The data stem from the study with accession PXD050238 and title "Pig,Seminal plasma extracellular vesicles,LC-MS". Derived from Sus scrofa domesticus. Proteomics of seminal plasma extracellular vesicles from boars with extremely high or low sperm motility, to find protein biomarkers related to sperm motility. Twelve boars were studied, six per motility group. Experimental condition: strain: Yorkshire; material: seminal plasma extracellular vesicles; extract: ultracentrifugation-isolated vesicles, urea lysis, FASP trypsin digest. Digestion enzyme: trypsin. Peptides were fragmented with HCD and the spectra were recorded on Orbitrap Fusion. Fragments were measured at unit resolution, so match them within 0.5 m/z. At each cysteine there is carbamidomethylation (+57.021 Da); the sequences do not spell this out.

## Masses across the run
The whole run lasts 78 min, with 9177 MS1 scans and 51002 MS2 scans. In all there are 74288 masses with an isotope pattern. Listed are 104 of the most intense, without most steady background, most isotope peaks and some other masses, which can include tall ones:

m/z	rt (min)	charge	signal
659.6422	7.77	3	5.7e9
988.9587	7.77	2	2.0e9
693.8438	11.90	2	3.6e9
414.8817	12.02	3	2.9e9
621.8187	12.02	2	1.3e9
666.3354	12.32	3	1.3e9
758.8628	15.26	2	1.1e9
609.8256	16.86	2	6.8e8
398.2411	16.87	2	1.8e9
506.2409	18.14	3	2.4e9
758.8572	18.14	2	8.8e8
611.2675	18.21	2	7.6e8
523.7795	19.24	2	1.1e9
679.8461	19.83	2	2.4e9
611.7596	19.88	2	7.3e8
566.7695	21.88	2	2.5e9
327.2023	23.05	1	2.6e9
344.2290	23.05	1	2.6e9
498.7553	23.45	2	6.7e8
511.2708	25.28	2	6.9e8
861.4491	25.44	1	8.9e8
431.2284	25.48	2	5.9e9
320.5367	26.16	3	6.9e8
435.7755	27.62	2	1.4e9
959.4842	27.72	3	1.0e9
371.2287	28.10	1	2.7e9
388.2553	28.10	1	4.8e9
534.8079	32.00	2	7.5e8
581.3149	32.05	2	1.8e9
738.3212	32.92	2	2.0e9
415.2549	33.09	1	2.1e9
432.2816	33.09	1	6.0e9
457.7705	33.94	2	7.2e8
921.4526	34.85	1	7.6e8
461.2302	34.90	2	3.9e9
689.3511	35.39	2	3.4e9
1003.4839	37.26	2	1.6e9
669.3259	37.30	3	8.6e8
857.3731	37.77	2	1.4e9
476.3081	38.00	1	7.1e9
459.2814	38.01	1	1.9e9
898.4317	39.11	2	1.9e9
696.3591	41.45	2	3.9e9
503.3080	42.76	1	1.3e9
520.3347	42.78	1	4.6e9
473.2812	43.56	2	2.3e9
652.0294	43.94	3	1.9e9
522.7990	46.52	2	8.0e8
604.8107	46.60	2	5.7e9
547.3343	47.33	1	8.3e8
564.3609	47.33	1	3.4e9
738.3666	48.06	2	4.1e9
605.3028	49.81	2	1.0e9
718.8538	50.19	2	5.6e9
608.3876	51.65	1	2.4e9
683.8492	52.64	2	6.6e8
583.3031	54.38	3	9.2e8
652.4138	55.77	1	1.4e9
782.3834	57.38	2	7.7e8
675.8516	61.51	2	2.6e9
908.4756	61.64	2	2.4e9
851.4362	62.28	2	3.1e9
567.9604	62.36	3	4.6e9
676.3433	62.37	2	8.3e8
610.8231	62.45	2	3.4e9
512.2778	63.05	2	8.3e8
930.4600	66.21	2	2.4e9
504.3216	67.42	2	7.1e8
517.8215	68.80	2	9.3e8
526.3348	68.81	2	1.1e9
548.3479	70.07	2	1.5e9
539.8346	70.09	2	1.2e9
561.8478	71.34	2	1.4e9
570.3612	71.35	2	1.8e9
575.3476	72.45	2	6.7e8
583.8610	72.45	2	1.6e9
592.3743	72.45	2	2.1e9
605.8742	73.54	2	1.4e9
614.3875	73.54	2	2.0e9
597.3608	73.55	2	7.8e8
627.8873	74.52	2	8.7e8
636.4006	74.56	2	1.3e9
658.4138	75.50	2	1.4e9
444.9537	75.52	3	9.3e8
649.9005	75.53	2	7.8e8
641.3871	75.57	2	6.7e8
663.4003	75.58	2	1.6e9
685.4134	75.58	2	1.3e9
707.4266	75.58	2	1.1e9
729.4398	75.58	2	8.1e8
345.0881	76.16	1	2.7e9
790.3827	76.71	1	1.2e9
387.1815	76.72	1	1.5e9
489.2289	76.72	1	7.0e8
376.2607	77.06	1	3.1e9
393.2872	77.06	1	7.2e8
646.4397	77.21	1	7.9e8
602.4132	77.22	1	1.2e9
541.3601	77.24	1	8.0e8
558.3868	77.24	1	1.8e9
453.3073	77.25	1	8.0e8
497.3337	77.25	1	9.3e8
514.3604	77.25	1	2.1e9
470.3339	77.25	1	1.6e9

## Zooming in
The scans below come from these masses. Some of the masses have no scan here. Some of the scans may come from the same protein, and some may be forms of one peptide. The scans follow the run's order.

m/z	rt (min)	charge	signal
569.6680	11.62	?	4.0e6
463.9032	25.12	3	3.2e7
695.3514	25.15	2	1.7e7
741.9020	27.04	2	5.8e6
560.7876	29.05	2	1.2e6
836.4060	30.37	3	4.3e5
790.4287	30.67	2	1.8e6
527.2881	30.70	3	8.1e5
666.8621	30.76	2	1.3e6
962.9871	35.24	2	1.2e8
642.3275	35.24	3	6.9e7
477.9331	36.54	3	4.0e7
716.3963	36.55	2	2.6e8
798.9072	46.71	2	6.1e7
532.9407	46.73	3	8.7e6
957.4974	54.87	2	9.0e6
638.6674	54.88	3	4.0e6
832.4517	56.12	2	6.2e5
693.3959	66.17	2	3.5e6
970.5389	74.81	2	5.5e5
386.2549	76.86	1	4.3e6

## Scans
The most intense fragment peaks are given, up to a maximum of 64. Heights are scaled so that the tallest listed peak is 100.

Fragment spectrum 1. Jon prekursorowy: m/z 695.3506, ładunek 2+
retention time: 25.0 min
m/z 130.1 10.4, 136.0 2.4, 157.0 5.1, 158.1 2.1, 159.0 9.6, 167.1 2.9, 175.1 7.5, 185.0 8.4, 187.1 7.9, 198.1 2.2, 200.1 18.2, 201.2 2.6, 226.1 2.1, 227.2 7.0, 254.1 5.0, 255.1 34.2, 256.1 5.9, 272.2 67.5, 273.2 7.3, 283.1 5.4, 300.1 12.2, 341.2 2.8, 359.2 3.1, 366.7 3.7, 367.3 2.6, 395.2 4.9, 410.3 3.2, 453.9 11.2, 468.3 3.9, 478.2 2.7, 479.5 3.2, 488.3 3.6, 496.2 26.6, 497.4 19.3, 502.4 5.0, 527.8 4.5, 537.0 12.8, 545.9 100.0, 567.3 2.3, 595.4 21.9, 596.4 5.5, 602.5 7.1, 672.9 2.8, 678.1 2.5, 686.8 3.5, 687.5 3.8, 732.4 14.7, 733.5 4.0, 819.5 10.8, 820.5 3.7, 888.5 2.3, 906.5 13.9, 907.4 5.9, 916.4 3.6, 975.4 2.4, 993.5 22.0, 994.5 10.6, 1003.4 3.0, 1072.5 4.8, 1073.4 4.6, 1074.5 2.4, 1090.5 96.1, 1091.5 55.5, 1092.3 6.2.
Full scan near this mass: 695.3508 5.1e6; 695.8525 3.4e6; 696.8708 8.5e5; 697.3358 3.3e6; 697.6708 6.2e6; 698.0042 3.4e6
Fragment matches:
- y1 +R, 175.1
- y3 +GY, 395.2
- y4 +T, 496.2
- y5 +V, 595.4
- y6 +H, 732.4
- y6++, 366.7
- y7 +S, 819.5
- y7++, 410.3
- y8 +S, 906.5
- y8++, 453.9
- y9 +S, 993.5
- y10 +P, 1090.5
- y10++, 545.9
- b2 +WL, 300.1
- y1-H2O, 157.0
- y4-H2O, 478.2
- y8-H2O, 888.5
- y9-H2O, 975.4
- y10-H2O, 1072.5
- y10-H2O++, 537.0
- a2, 272.2
- Imm-Y, 136.0
- y5 iso1, 596.4
- y6 iso1, 733.5
- y7 iso1, 820.5
- y8 iso1, 907.4
- y9 iso1, 994.5
- y10 iso1, 1091.5
Peptide: WLPSSSHVTGYR
Assignment confidence: 0.99

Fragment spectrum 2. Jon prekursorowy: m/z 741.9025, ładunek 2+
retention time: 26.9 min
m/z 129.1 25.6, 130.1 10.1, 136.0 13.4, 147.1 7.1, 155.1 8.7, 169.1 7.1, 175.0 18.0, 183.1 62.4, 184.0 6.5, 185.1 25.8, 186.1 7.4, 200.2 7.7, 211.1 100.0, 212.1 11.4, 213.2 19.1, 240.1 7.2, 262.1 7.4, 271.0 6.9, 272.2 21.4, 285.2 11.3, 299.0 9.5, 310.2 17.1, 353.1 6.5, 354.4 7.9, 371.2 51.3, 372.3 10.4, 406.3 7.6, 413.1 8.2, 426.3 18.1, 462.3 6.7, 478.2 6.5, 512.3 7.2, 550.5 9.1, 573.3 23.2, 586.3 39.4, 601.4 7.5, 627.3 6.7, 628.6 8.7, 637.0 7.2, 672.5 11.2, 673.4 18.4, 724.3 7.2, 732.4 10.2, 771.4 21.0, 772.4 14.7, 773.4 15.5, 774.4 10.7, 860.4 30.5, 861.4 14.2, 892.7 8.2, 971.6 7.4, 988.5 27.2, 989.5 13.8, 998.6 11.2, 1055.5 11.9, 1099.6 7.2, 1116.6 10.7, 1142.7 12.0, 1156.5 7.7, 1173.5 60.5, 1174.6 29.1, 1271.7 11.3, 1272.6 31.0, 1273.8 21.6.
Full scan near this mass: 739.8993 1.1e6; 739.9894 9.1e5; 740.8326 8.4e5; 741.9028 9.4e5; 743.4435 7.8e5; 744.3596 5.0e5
Fragment matches:
- y1 +R, 175.0
- y2 +P, 272.2
- y3 +V, 371.2
- y5 +SD, 573.3
- y6 +V, 672.5
- y7 +T, 773.4
- y8 +S, 860.4
- y9 +Q, 988.5
- y10 +Q, 1116.6
- y11 +G, 1173.5
- y12 +V, 1272.6
- y12++, 637.0
- b2 +PL, 211.1
- b3 +V, 310.2
- y9-NH3, 971.6
- y10-NH3, 1099.6
- y11-NH3, 1156.5
- b5-NH3, 478.2
- a2, 183.1
- y3 iso1, 372.3
- y8 iso1, 861.4
- y9 iso1, 989.5
- y11 iso1, 1174.6
- y12 iso1, 1273.8
Peptide: PLVGQQSTVSDVPR
Assignment confidence: 0.99

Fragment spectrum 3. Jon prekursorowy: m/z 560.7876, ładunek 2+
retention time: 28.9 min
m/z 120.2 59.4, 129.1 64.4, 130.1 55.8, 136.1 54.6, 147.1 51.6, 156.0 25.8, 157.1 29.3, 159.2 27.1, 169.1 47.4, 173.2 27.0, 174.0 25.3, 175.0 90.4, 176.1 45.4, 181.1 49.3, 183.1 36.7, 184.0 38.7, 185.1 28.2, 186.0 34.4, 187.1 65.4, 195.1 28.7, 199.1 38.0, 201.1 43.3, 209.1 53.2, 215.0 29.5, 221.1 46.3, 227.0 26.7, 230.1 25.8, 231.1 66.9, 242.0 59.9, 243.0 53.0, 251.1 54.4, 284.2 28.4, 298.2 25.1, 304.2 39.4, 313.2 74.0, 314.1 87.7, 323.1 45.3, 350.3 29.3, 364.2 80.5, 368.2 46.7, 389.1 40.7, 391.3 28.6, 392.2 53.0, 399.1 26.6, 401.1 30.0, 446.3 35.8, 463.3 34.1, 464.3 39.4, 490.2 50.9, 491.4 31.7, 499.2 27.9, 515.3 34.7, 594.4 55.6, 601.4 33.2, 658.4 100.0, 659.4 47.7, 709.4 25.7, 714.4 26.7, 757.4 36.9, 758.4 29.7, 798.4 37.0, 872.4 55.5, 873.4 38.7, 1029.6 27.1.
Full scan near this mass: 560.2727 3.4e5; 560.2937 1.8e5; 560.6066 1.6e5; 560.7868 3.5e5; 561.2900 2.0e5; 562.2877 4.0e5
Fragment matches:
- y1 +R, 175.0
- y3 +TI, 389.1
- y5 +PD, 601.4
- y6 +G, 658.4
- y7 +V, 757.4
- y8 +N(deam), 872.4
- b3 +FTN(deam), 364.2
- b4 +V, 463.3
- y1-H2O, 157.1
- b2-H2O, 231.1
- b7-H2O, 714.4
- a2, 221.1
- y6 iso1, 659.4
- y8 iso1, 873.4
Peptide: FTN(deam)VGPDTIR
Assignment confidence: 0.99

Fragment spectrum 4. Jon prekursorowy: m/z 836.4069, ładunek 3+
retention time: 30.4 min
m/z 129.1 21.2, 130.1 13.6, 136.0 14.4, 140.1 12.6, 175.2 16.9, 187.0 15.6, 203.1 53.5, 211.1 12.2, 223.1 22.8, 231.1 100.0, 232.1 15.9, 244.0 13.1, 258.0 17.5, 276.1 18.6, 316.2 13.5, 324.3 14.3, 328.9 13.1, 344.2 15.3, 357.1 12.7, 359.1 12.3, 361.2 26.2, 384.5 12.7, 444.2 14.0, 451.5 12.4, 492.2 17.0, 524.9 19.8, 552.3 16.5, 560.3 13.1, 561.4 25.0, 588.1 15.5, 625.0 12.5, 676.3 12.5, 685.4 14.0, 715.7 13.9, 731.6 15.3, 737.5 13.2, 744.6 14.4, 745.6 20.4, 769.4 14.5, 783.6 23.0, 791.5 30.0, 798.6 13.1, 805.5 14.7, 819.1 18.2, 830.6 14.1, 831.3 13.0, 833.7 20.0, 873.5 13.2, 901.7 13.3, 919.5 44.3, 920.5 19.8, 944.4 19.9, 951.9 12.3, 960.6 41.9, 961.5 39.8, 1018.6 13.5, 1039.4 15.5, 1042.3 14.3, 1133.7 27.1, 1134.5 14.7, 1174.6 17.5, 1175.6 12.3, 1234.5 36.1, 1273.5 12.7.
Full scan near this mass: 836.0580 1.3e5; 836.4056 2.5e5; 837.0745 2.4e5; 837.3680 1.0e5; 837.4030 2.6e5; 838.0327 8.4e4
Fragment matches:
- y1 +R, 175.2
- y3 +SV, 361.2
- y5 +SI, 561.4
- y6 +N(deam), 676.3
- y7 +D, 791.5
- y8 +Q, 919.5
- y9 +V, 1018.6
- y10 +D, 1133.7
- y11 +T, 1234.5
- y13++ +QV, 731.6
- y17++, 960.6
- b2 +TE, 231.1
- b3 +I, 344.2
- b10, 1174.6
- b10++, 588.1
- b11 +V, 1273.5
- b13++ +TD, 745.6
- a2, 203.1
- a3, 316.2
- precursor-H2O+++, 830.6
- y8 iso1, 920.5
- y10 iso1, 1134.5
- b10 iso1, 1175.6
Peptide: TEIDKPSQM(ox)QVTDVQDN(deam)SISVR
Assignment confidence: 0.98

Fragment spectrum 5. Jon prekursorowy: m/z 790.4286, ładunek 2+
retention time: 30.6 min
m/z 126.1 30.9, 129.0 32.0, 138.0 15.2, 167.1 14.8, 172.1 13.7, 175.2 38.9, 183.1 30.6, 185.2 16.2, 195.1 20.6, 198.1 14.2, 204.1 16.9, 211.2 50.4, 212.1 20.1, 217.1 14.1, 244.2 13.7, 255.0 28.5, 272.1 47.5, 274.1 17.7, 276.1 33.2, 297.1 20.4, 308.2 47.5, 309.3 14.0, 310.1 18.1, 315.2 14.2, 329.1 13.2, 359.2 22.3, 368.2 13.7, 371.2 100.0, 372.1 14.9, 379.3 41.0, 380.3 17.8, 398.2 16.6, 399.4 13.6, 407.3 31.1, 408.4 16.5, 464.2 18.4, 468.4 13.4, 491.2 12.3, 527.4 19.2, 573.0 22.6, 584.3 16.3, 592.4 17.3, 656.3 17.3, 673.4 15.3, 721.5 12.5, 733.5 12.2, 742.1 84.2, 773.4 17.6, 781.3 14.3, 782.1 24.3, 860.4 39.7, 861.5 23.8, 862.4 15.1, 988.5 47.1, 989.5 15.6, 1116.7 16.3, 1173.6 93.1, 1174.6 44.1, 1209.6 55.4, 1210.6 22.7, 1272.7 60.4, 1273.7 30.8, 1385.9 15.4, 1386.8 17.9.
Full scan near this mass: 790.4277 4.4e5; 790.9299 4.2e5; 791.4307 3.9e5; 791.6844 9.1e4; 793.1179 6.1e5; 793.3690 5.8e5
Relative to scan 2, the neutral mass is about 97.05 Da heavier. Recurring here: that scan's y1, y2, y3, y7, y8, y9, y11 and y12. Shifted by that mass: scan 2's b2 to 308.2 (b3 here), b3 to 407.3 (b4 here).
Fragment matches:
- y1 +R, 175.2
- y2 +P, 272.1
- y3 +V, 371.2
- y7, 773.4
- y8 +S, 860.4
- y9 +Q, 988.5
- y11 +GQ, 1173.6
- y12 +V, 1272.7
- y13 +L, 1385.9
- y14++ +P, 742.1
- b2 +PP, 195.1
- b3 +L, 308.2
- b4 +V, 407.3
- b5 +G, 464.2
- b6 +Q, 592.4
- b12, 1209.6
- a2, 167.1
- a4, 379.3
- precursor-H2O++, 781.3
- y3 iso1, 372.1
- y8 iso1, 861.5
- y11 iso1, 1174.6
- b12 iso1, 1210.6
- y12 iso1, 1273.7
Peptide: PPLVGQQSTVSDVPR
Assignment confidence: 0.99

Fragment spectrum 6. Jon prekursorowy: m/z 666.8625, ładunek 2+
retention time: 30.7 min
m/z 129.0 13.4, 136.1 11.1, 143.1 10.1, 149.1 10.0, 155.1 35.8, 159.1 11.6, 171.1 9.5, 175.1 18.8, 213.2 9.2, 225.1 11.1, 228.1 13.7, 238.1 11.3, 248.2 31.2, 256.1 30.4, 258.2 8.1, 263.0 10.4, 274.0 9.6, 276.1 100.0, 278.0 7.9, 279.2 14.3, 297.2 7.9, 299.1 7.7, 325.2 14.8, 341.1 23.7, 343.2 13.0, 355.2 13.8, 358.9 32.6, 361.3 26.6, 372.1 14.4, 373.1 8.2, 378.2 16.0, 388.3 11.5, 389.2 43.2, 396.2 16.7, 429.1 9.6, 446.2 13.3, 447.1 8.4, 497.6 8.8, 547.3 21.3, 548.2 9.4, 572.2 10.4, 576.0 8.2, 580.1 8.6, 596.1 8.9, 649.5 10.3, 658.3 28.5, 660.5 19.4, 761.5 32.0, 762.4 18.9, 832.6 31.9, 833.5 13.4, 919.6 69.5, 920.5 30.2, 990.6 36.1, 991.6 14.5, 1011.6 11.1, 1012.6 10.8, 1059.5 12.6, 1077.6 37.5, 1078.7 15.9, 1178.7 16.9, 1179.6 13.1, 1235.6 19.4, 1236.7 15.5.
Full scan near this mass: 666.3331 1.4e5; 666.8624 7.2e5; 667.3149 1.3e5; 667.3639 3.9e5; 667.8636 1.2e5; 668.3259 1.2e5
Fragment matches:
- y1 +R, 175.1
- y2 +T, 276.1
- y3 +L, 389.2
- y4 +G, 446.2
- y5 +T, 547.3
- y6 +L, 660.5
- y7 +T, 761.5
- y8 +A, 832.6
- y9 +S, 919.6
- y10 +A, 990.6
- y11 +S, 1077.6
- y12 +T, 1178.7
- y13 +G, 1235.6
- b2 +PG, 155.1
- b3 +T, 256.1
- b4 +S, 343.2
- b7 +ASA, 572.2
- y2-H2O, 258.2
- b3-H2O, 238.1
- b4-H2O, 325.2
- b5-H2O, 396.2
- a3, 228.1
- y5 iso1, 548.2
- y7 iso1, 762.4
- y8 iso1, 833.5
- y9 iso1, 920.5
- y10 iso1, 991.6
- y11 iso1, 1078.7
- y12 iso1, 1179.6
- y13 iso1, 1236.7
Peptide: PGTSASATLTGLTR
Assignment confidence: 0.99

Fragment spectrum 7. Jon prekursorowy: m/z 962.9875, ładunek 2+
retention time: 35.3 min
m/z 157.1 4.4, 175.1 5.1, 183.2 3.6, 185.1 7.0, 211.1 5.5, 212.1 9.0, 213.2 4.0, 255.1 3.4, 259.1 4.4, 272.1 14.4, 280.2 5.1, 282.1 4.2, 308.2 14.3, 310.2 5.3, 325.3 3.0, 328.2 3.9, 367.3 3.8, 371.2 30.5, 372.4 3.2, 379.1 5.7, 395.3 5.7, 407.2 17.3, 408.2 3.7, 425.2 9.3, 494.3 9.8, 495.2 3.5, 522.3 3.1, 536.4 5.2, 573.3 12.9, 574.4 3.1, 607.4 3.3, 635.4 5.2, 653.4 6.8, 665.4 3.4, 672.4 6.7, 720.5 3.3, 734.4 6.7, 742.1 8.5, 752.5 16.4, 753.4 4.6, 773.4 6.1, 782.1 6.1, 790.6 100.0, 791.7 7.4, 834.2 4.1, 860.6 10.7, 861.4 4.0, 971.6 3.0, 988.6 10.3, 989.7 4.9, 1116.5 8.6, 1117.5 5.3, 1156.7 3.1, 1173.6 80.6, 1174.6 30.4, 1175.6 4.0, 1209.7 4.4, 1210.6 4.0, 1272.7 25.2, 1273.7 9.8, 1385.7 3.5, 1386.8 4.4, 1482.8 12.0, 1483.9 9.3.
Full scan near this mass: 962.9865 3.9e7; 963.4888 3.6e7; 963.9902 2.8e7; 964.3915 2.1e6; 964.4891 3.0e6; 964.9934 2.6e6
Against scan 5, the neutral mass is about 345.12 Da heavier. The peaks in common include scan 5's y3, y7, y8, y9, y11, y12, y13 and y14++. Moved by the same mass: scan 5's b3 to 653.4 (b6 here), b4 to 752.5 (b7 here).
Fragment matches:
- y1 +R, 175.1
- y2 +P, 272.1
- y3 +V, 371.2
- y5 +SD, 573.3
- y6 +V, 672.4
- y7 +T, 773.4
- y8 +S, 860.6
- y9 +Q, 988.6
- y10 +Q, 1116.5
- y11 +G, 1173.6
- y12 +V, 1272.7
- y13 +L, 1385.7
- y14 +P, 1482.8
- y14++, 742.1
- y15++ +P, 790.6
- y16++ +S, 834.2
- b2 +EE, 259.1
- b6, 653.4
- b7 +V, 752.5
- y1-H2O, 157.1
- y2-NH3, 255.1
- y9-NH3, 971.6
- y11-NH3, 1156.7
- b3-H2O, 328.2
- b4-H2O, 425.2
- b5-H2O, 522.3
- b6-H2O, 635.4
- b7-H2O, 734.4
- y3 iso1, 372.4
- y5 iso1, 574.4
- b7 iso1, 753.4
- y8 iso1, 861.4
- y9 iso1, 989.7
- y10 iso1, 1117.5
- y11 iso1, 1174.6
- y12 iso1, 1273.7
- y14 iso1, 1483.9
Peptide: EESPPLVGQQSTVSDVPR
Assignment confidence: 0.99

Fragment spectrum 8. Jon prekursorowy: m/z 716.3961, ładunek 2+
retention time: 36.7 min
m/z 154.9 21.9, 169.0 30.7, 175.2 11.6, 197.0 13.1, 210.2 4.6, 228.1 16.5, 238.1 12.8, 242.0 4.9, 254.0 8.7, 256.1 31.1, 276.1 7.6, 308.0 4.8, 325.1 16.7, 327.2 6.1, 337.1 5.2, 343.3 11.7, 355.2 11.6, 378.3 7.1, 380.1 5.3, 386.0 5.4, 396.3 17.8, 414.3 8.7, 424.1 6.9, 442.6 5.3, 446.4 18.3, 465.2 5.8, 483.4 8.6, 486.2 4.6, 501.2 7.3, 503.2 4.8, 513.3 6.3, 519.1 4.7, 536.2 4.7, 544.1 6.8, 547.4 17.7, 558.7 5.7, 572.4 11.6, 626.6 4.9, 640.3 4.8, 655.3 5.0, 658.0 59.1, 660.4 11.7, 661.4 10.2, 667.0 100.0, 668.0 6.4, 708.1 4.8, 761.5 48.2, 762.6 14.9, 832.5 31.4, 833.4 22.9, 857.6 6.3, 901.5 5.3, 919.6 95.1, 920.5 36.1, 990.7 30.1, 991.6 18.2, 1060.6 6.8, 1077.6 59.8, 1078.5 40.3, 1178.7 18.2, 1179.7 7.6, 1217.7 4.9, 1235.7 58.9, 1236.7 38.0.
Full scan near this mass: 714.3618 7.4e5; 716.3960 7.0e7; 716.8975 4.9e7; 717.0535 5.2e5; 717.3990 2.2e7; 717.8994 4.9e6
Compared with scan 6, the neutral mass is about 99.07 Da heavier. The peaks in common include that scan's y6, y7, y8, y9, y10, y11, y12 and y13. Shifted by that mass: that scan's b2 to 254.0 (b3 here), b3 to 355.2 (b4 here).
Fragment matches:
- y1 +R, 175.2
- y2 +T, 276.1
- y4 +GL, 446.4
- y5 +T, 547.4
- y6 +L, 660.4
- y7 +T, 761.5
- y8 +A, 832.5
- y9 +S, 919.6
- y10 +A, 990.7
- y11 +S, 1077.6
- y12 +T, 1178.7
- y13 +G, 1235.7
- y14++ +P, 667.0
- b2 +VP, 197.0
- b3 +G, 254.0
- b4 +T, 355.2
- b6 +SA, 513.3
- y9-H2O, 901.5
- y11-NH3, 1060.6
- y13-H2O, 1217.7
- b4-H2O, 337.1
- a2, 169.0
- a4, 327.2
- a5, 414.3
- a10, 857.6
- y7 iso1, 762.6
- y9 iso1, 920.5
- y10 iso1, 991.6
- y11 iso1, 1078.5
- y12 iso1, 1179.7
- y13 iso1, 1236.7
Peptide: VPGTSASATLTGLTR
Assignment confidence: 0.99

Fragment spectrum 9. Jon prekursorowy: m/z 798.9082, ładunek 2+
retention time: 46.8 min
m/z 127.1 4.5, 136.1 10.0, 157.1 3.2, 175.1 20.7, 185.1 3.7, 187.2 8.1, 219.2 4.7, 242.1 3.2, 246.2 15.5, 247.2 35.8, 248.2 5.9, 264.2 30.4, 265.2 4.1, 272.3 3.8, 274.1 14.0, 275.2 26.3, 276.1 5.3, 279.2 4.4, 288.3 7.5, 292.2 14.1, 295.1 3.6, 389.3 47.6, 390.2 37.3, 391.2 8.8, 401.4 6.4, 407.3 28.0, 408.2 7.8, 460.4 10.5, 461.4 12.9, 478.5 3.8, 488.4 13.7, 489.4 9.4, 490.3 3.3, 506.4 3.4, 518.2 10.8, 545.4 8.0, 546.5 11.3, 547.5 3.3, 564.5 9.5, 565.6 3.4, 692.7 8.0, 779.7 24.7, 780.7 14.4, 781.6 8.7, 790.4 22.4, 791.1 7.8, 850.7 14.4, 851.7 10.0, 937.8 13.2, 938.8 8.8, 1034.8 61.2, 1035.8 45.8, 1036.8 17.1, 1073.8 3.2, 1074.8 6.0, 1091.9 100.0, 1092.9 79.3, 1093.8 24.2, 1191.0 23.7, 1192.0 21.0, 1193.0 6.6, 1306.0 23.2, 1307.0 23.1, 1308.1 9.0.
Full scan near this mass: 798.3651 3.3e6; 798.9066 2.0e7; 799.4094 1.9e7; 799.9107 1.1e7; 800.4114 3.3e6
Fragment matches:
- y1 +R, 175.1
- y2 +L, 288.3
- y3 +L, 401.4
- y4 +Y, 564.5
- y5 +Q, 692.7
- y6 +S, 779.7
- y7 +A, 850.7
- y8 +S, 937.8
- y9 +P, 1034.8
- y9++, 518.2
- y10 +G, 1091.9
- y11 +V, 1191.0
- y12 +N(deam), 1306.0
- b2 +QY, 292.2
- b3 +N(deam), 407.3
- b4 +V, 506.4
- y10-H2O, 1073.8
- y10-NH3, 1074.8
- b2-NH3, 275.2
- b3-H2O, 389.3
- b4-H2O, 488.4
- b5-H2O, 545.4
- a2, 264.2
- a4, 478.5
- Imm-Y, 136.1
- b3 iso1, 408.2
- y4 iso1, 565.6
- y6 iso1, 780.7
- y7 iso1, 851.7
- y8 iso1, 938.8
- y9 iso1, 1035.8
- y10 iso1, 1092.9
- y11 iso1, 1192.0
- y12 iso1, 1307.0
Peptide: QYN(deam)VGPSASQYLLR
Assignment confidence: 0.98

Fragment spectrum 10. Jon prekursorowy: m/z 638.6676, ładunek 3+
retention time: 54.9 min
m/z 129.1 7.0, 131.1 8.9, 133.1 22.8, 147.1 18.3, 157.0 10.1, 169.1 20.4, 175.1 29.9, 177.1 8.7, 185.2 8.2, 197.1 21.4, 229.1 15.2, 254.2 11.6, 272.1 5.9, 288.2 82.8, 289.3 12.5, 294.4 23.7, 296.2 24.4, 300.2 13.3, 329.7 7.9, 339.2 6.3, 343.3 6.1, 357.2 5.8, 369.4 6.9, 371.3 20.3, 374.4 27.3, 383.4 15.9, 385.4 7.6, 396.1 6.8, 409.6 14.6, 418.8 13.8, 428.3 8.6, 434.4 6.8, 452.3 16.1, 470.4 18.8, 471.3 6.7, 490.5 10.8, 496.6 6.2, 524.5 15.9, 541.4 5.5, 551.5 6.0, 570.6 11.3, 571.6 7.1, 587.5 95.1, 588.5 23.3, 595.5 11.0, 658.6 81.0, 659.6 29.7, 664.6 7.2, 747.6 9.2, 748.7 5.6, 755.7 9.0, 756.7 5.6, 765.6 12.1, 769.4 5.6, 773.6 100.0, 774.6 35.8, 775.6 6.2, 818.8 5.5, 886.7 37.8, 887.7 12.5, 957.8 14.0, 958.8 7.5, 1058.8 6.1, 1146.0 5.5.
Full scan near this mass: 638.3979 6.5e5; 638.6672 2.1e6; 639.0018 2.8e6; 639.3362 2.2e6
Fragment matches:
- y2 +LR, 288.2
- y4 +SN(deam), 490.5
- y5 +P, 587.5
- y5++, 294.4
- y6 +A, 658.6
- y7 +D, 773.6
- y8 +I, 886.7
- y10 +TA, 1058.8
- b3 +SSP, 272.1
- b4 +V, 371.3
- b5 +V, 470.4
- b8 +IDA, 769.4
- b14++, 664.6
- y5-NH3, 570.6
- b3-H2O, 254.2
- b5-H2O, 452.3
- b16-H2O++, 747.6
- a2, 147.1
- b2 or y1, 175.1
- y9 or b10, 957.8
- b5 iso1, 471.3
- y5 iso1, 588.5
- y6 iso1, 659.6
- y7 iso1, 774.6
- y8 iso1, 887.7
Peptide: SSPVVIDASTAIDAPSN(deam)LR
Assignment confidence: 0.98

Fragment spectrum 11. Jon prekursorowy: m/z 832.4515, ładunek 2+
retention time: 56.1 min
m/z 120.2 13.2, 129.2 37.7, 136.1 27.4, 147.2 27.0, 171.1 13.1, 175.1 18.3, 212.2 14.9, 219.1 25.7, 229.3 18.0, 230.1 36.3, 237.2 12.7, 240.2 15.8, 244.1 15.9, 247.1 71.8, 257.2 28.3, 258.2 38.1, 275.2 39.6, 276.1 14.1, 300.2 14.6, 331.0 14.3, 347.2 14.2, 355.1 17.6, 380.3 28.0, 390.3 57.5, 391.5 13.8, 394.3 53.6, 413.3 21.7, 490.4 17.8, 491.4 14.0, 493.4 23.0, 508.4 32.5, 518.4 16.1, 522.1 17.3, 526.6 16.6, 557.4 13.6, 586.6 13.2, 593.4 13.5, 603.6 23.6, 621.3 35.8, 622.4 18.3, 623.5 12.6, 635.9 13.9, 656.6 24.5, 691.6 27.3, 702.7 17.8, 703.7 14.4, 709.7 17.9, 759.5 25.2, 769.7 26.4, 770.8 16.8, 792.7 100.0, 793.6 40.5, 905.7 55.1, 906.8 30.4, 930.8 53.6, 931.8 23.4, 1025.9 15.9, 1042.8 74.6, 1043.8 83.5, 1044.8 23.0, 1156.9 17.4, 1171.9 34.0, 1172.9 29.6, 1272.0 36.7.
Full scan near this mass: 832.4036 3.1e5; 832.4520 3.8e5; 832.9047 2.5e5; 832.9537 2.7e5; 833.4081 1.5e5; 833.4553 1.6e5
Fragment matches:
- y1 +K, 147.2
- y2 +Q, 275.2
- y3 +D, 390.3
- y4 +K, 518.4
- y6 +AL, 702.7
- y8 +VE, 930.8
- y9 +I, 1043.8
- y10 +I, 1156.9
- y11 +N(deam), 1272.0
- b2 +GA, 129.2
- b3 +T, 230.1
- b5 +YN(deam), 508.4
- b6 +I, 621.3
- y2-H2O, 257.2
- b3-H2O, 212.2
- b5-H2O, 490.4
- b6-H2O, 603.6
- a6, 593.4
- b14++ or y13-H2O++, 759.5
- Imm-Y, 136.1
- y3 iso1, 391.5
- b6 iso1, 622.4
- y8 iso1, 931.8
- y9 iso1, 1044.8
Peptide: GATYN(deam)IIVEALKDQK
Assignment confidence: 0.95

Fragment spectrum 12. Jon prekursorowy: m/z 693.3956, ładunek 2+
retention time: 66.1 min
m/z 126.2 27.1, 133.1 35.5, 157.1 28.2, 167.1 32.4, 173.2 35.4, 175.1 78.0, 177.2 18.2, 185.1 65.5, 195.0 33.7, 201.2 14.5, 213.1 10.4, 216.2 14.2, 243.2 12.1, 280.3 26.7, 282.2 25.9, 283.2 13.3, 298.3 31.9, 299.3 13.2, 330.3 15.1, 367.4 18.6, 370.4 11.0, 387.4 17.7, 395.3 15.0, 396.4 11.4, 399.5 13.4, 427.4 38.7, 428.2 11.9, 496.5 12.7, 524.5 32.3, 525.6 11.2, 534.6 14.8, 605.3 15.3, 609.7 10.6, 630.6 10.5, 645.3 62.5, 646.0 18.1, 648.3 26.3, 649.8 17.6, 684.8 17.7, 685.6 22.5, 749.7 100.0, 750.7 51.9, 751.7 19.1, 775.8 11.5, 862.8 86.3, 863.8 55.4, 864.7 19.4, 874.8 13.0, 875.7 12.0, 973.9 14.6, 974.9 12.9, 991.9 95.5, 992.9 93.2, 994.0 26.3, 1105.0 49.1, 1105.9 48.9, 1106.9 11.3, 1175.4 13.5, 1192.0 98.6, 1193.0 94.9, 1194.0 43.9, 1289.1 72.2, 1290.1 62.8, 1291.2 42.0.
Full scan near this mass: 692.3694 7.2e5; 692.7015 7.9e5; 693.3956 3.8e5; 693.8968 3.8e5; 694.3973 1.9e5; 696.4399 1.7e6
Fragment matches:
- y1 +R, 175.1
- y3 +LV, 387.4
- y4 +F, 534.6
- y6 +TN, 749.7
- y7 +L, 862.8
- y8 +E, 991.9
- y9 +I, 1105.0
- y10 +S, 1192.0
- y11 +P, 1289.1
- y11++, 645.3
- b3 +PPS, 282.2
- b4 +I, 395.3
- b5 +E, 524.5
- y3-NH3, 370.4
- y5-H2O, 630.6
- y8-H2O, 973.9
- b2-H2O, 177.2
- a4, 367.4
- a5 or y8++, 496.5
- precursor-H2O++, 684.8
- b5 iso1, 525.6
- y6 iso1, 750.7
- y7 iso1, 863.8
- y11 iso1, 1290.1
Peptide: PPSIELTNFLVR
Assignment confidence: 0.99

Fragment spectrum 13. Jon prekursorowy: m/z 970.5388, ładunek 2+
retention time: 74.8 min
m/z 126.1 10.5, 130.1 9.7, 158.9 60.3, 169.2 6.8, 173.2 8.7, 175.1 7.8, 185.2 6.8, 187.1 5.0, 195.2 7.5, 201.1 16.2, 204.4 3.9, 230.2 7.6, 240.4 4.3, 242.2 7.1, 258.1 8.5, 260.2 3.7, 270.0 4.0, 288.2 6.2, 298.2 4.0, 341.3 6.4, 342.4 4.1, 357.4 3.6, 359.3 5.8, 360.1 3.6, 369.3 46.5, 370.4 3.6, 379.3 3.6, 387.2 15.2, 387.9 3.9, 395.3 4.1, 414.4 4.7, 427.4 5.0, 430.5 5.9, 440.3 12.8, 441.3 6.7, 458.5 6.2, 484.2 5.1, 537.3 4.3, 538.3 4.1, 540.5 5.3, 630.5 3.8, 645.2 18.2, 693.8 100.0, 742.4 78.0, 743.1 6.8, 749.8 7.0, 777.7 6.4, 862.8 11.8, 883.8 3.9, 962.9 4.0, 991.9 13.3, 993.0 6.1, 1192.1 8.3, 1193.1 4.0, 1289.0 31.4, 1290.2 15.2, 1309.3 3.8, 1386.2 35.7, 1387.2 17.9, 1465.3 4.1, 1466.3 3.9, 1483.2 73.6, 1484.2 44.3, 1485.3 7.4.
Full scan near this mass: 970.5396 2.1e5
Relative to scan 12, this peptide measures about 554.29 Da heavier. Recurring here: that scan's y7, y8, y11 and y11++.
Fragment matches:
- y7, 862.8
- y8 +E, 991.9
- y11 +PSI, 1289.0
- y11++, 645.2
- y12 +P, 1386.2
- y12++, 693.8
- y13 +P, 1483.2
- y13++, 742.4
- b2 +VT, 201.1
- b4 +WA, 458.5
- b4-H2O, 440.3
- a2, 173.2
- a4, 430.5
- b3-H2O or y3-H2O, 369.3
- b3 or y3, 387.2
- y10 or b11, 1192.1
- y8 iso1, 993.0
- y11 iso1, 1290.2
- y12 iso1, 1387.2
- y13 iso1, 1484.2
Peptide: VTWAPPPSIELTNFLVR
Assignment confidence: 0.95

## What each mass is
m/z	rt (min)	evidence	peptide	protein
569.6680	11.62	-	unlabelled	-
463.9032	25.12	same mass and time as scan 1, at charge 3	WLPSSSHVTGYR	FN1
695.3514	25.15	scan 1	WLPSSSHVTGYR	FN1
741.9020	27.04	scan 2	PLVGQQSTVSDVPR	FN1
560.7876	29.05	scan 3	FTN(deam)VGPDTIR	FN1
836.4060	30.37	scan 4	TEIDKPSQM(ox)QVTDVQDN(deam)SISVR	FN1
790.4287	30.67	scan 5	PPLVGQQSTVSDVPR	FN1
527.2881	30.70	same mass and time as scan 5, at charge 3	PPLVGQQSTVSDVPR	FN1
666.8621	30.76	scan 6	PGTSASATLTGLTR	FN1
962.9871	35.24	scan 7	EESPPLVGQQSTVSDVPR	FN1
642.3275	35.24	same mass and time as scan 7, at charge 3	EESPPLVGQQSTVSDVPR	FN1
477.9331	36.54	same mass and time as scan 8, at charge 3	VPGTSASATLTGLTR	FN1
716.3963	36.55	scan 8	VPGTSASATLTGLTR	FN1
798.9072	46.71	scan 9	QYN(deam)VGPSASQYLLR	FN1
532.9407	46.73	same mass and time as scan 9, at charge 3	QYN(deam)VGPSASQYLLR	FN1
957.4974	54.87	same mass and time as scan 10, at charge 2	SSPVVIDASTAIDAPSN(deam)LR	FN1
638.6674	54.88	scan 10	SSPVVIDASTAIDAPSN(deam)LR	FN1
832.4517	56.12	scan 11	GATYN(deam)IIVEALKDQK	FN1
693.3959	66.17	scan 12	PPSIELTNFLVR	FN1
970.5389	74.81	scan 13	VTWAPPPSIELTNFLVR	FN1
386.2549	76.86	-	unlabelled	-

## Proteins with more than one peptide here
- Scans 1, 2, 3, 4, 5, 6, 7, 8, 9, 10, 11, 12 and 13: 13 peptides of Fibronectin (FN1, A0A8D0W5Z3). These scans cover residues 1042-1055, 1276-1302, 1436-1453, 1541-1574, 1893-1911 and 2134-2163 of its 2370 residues.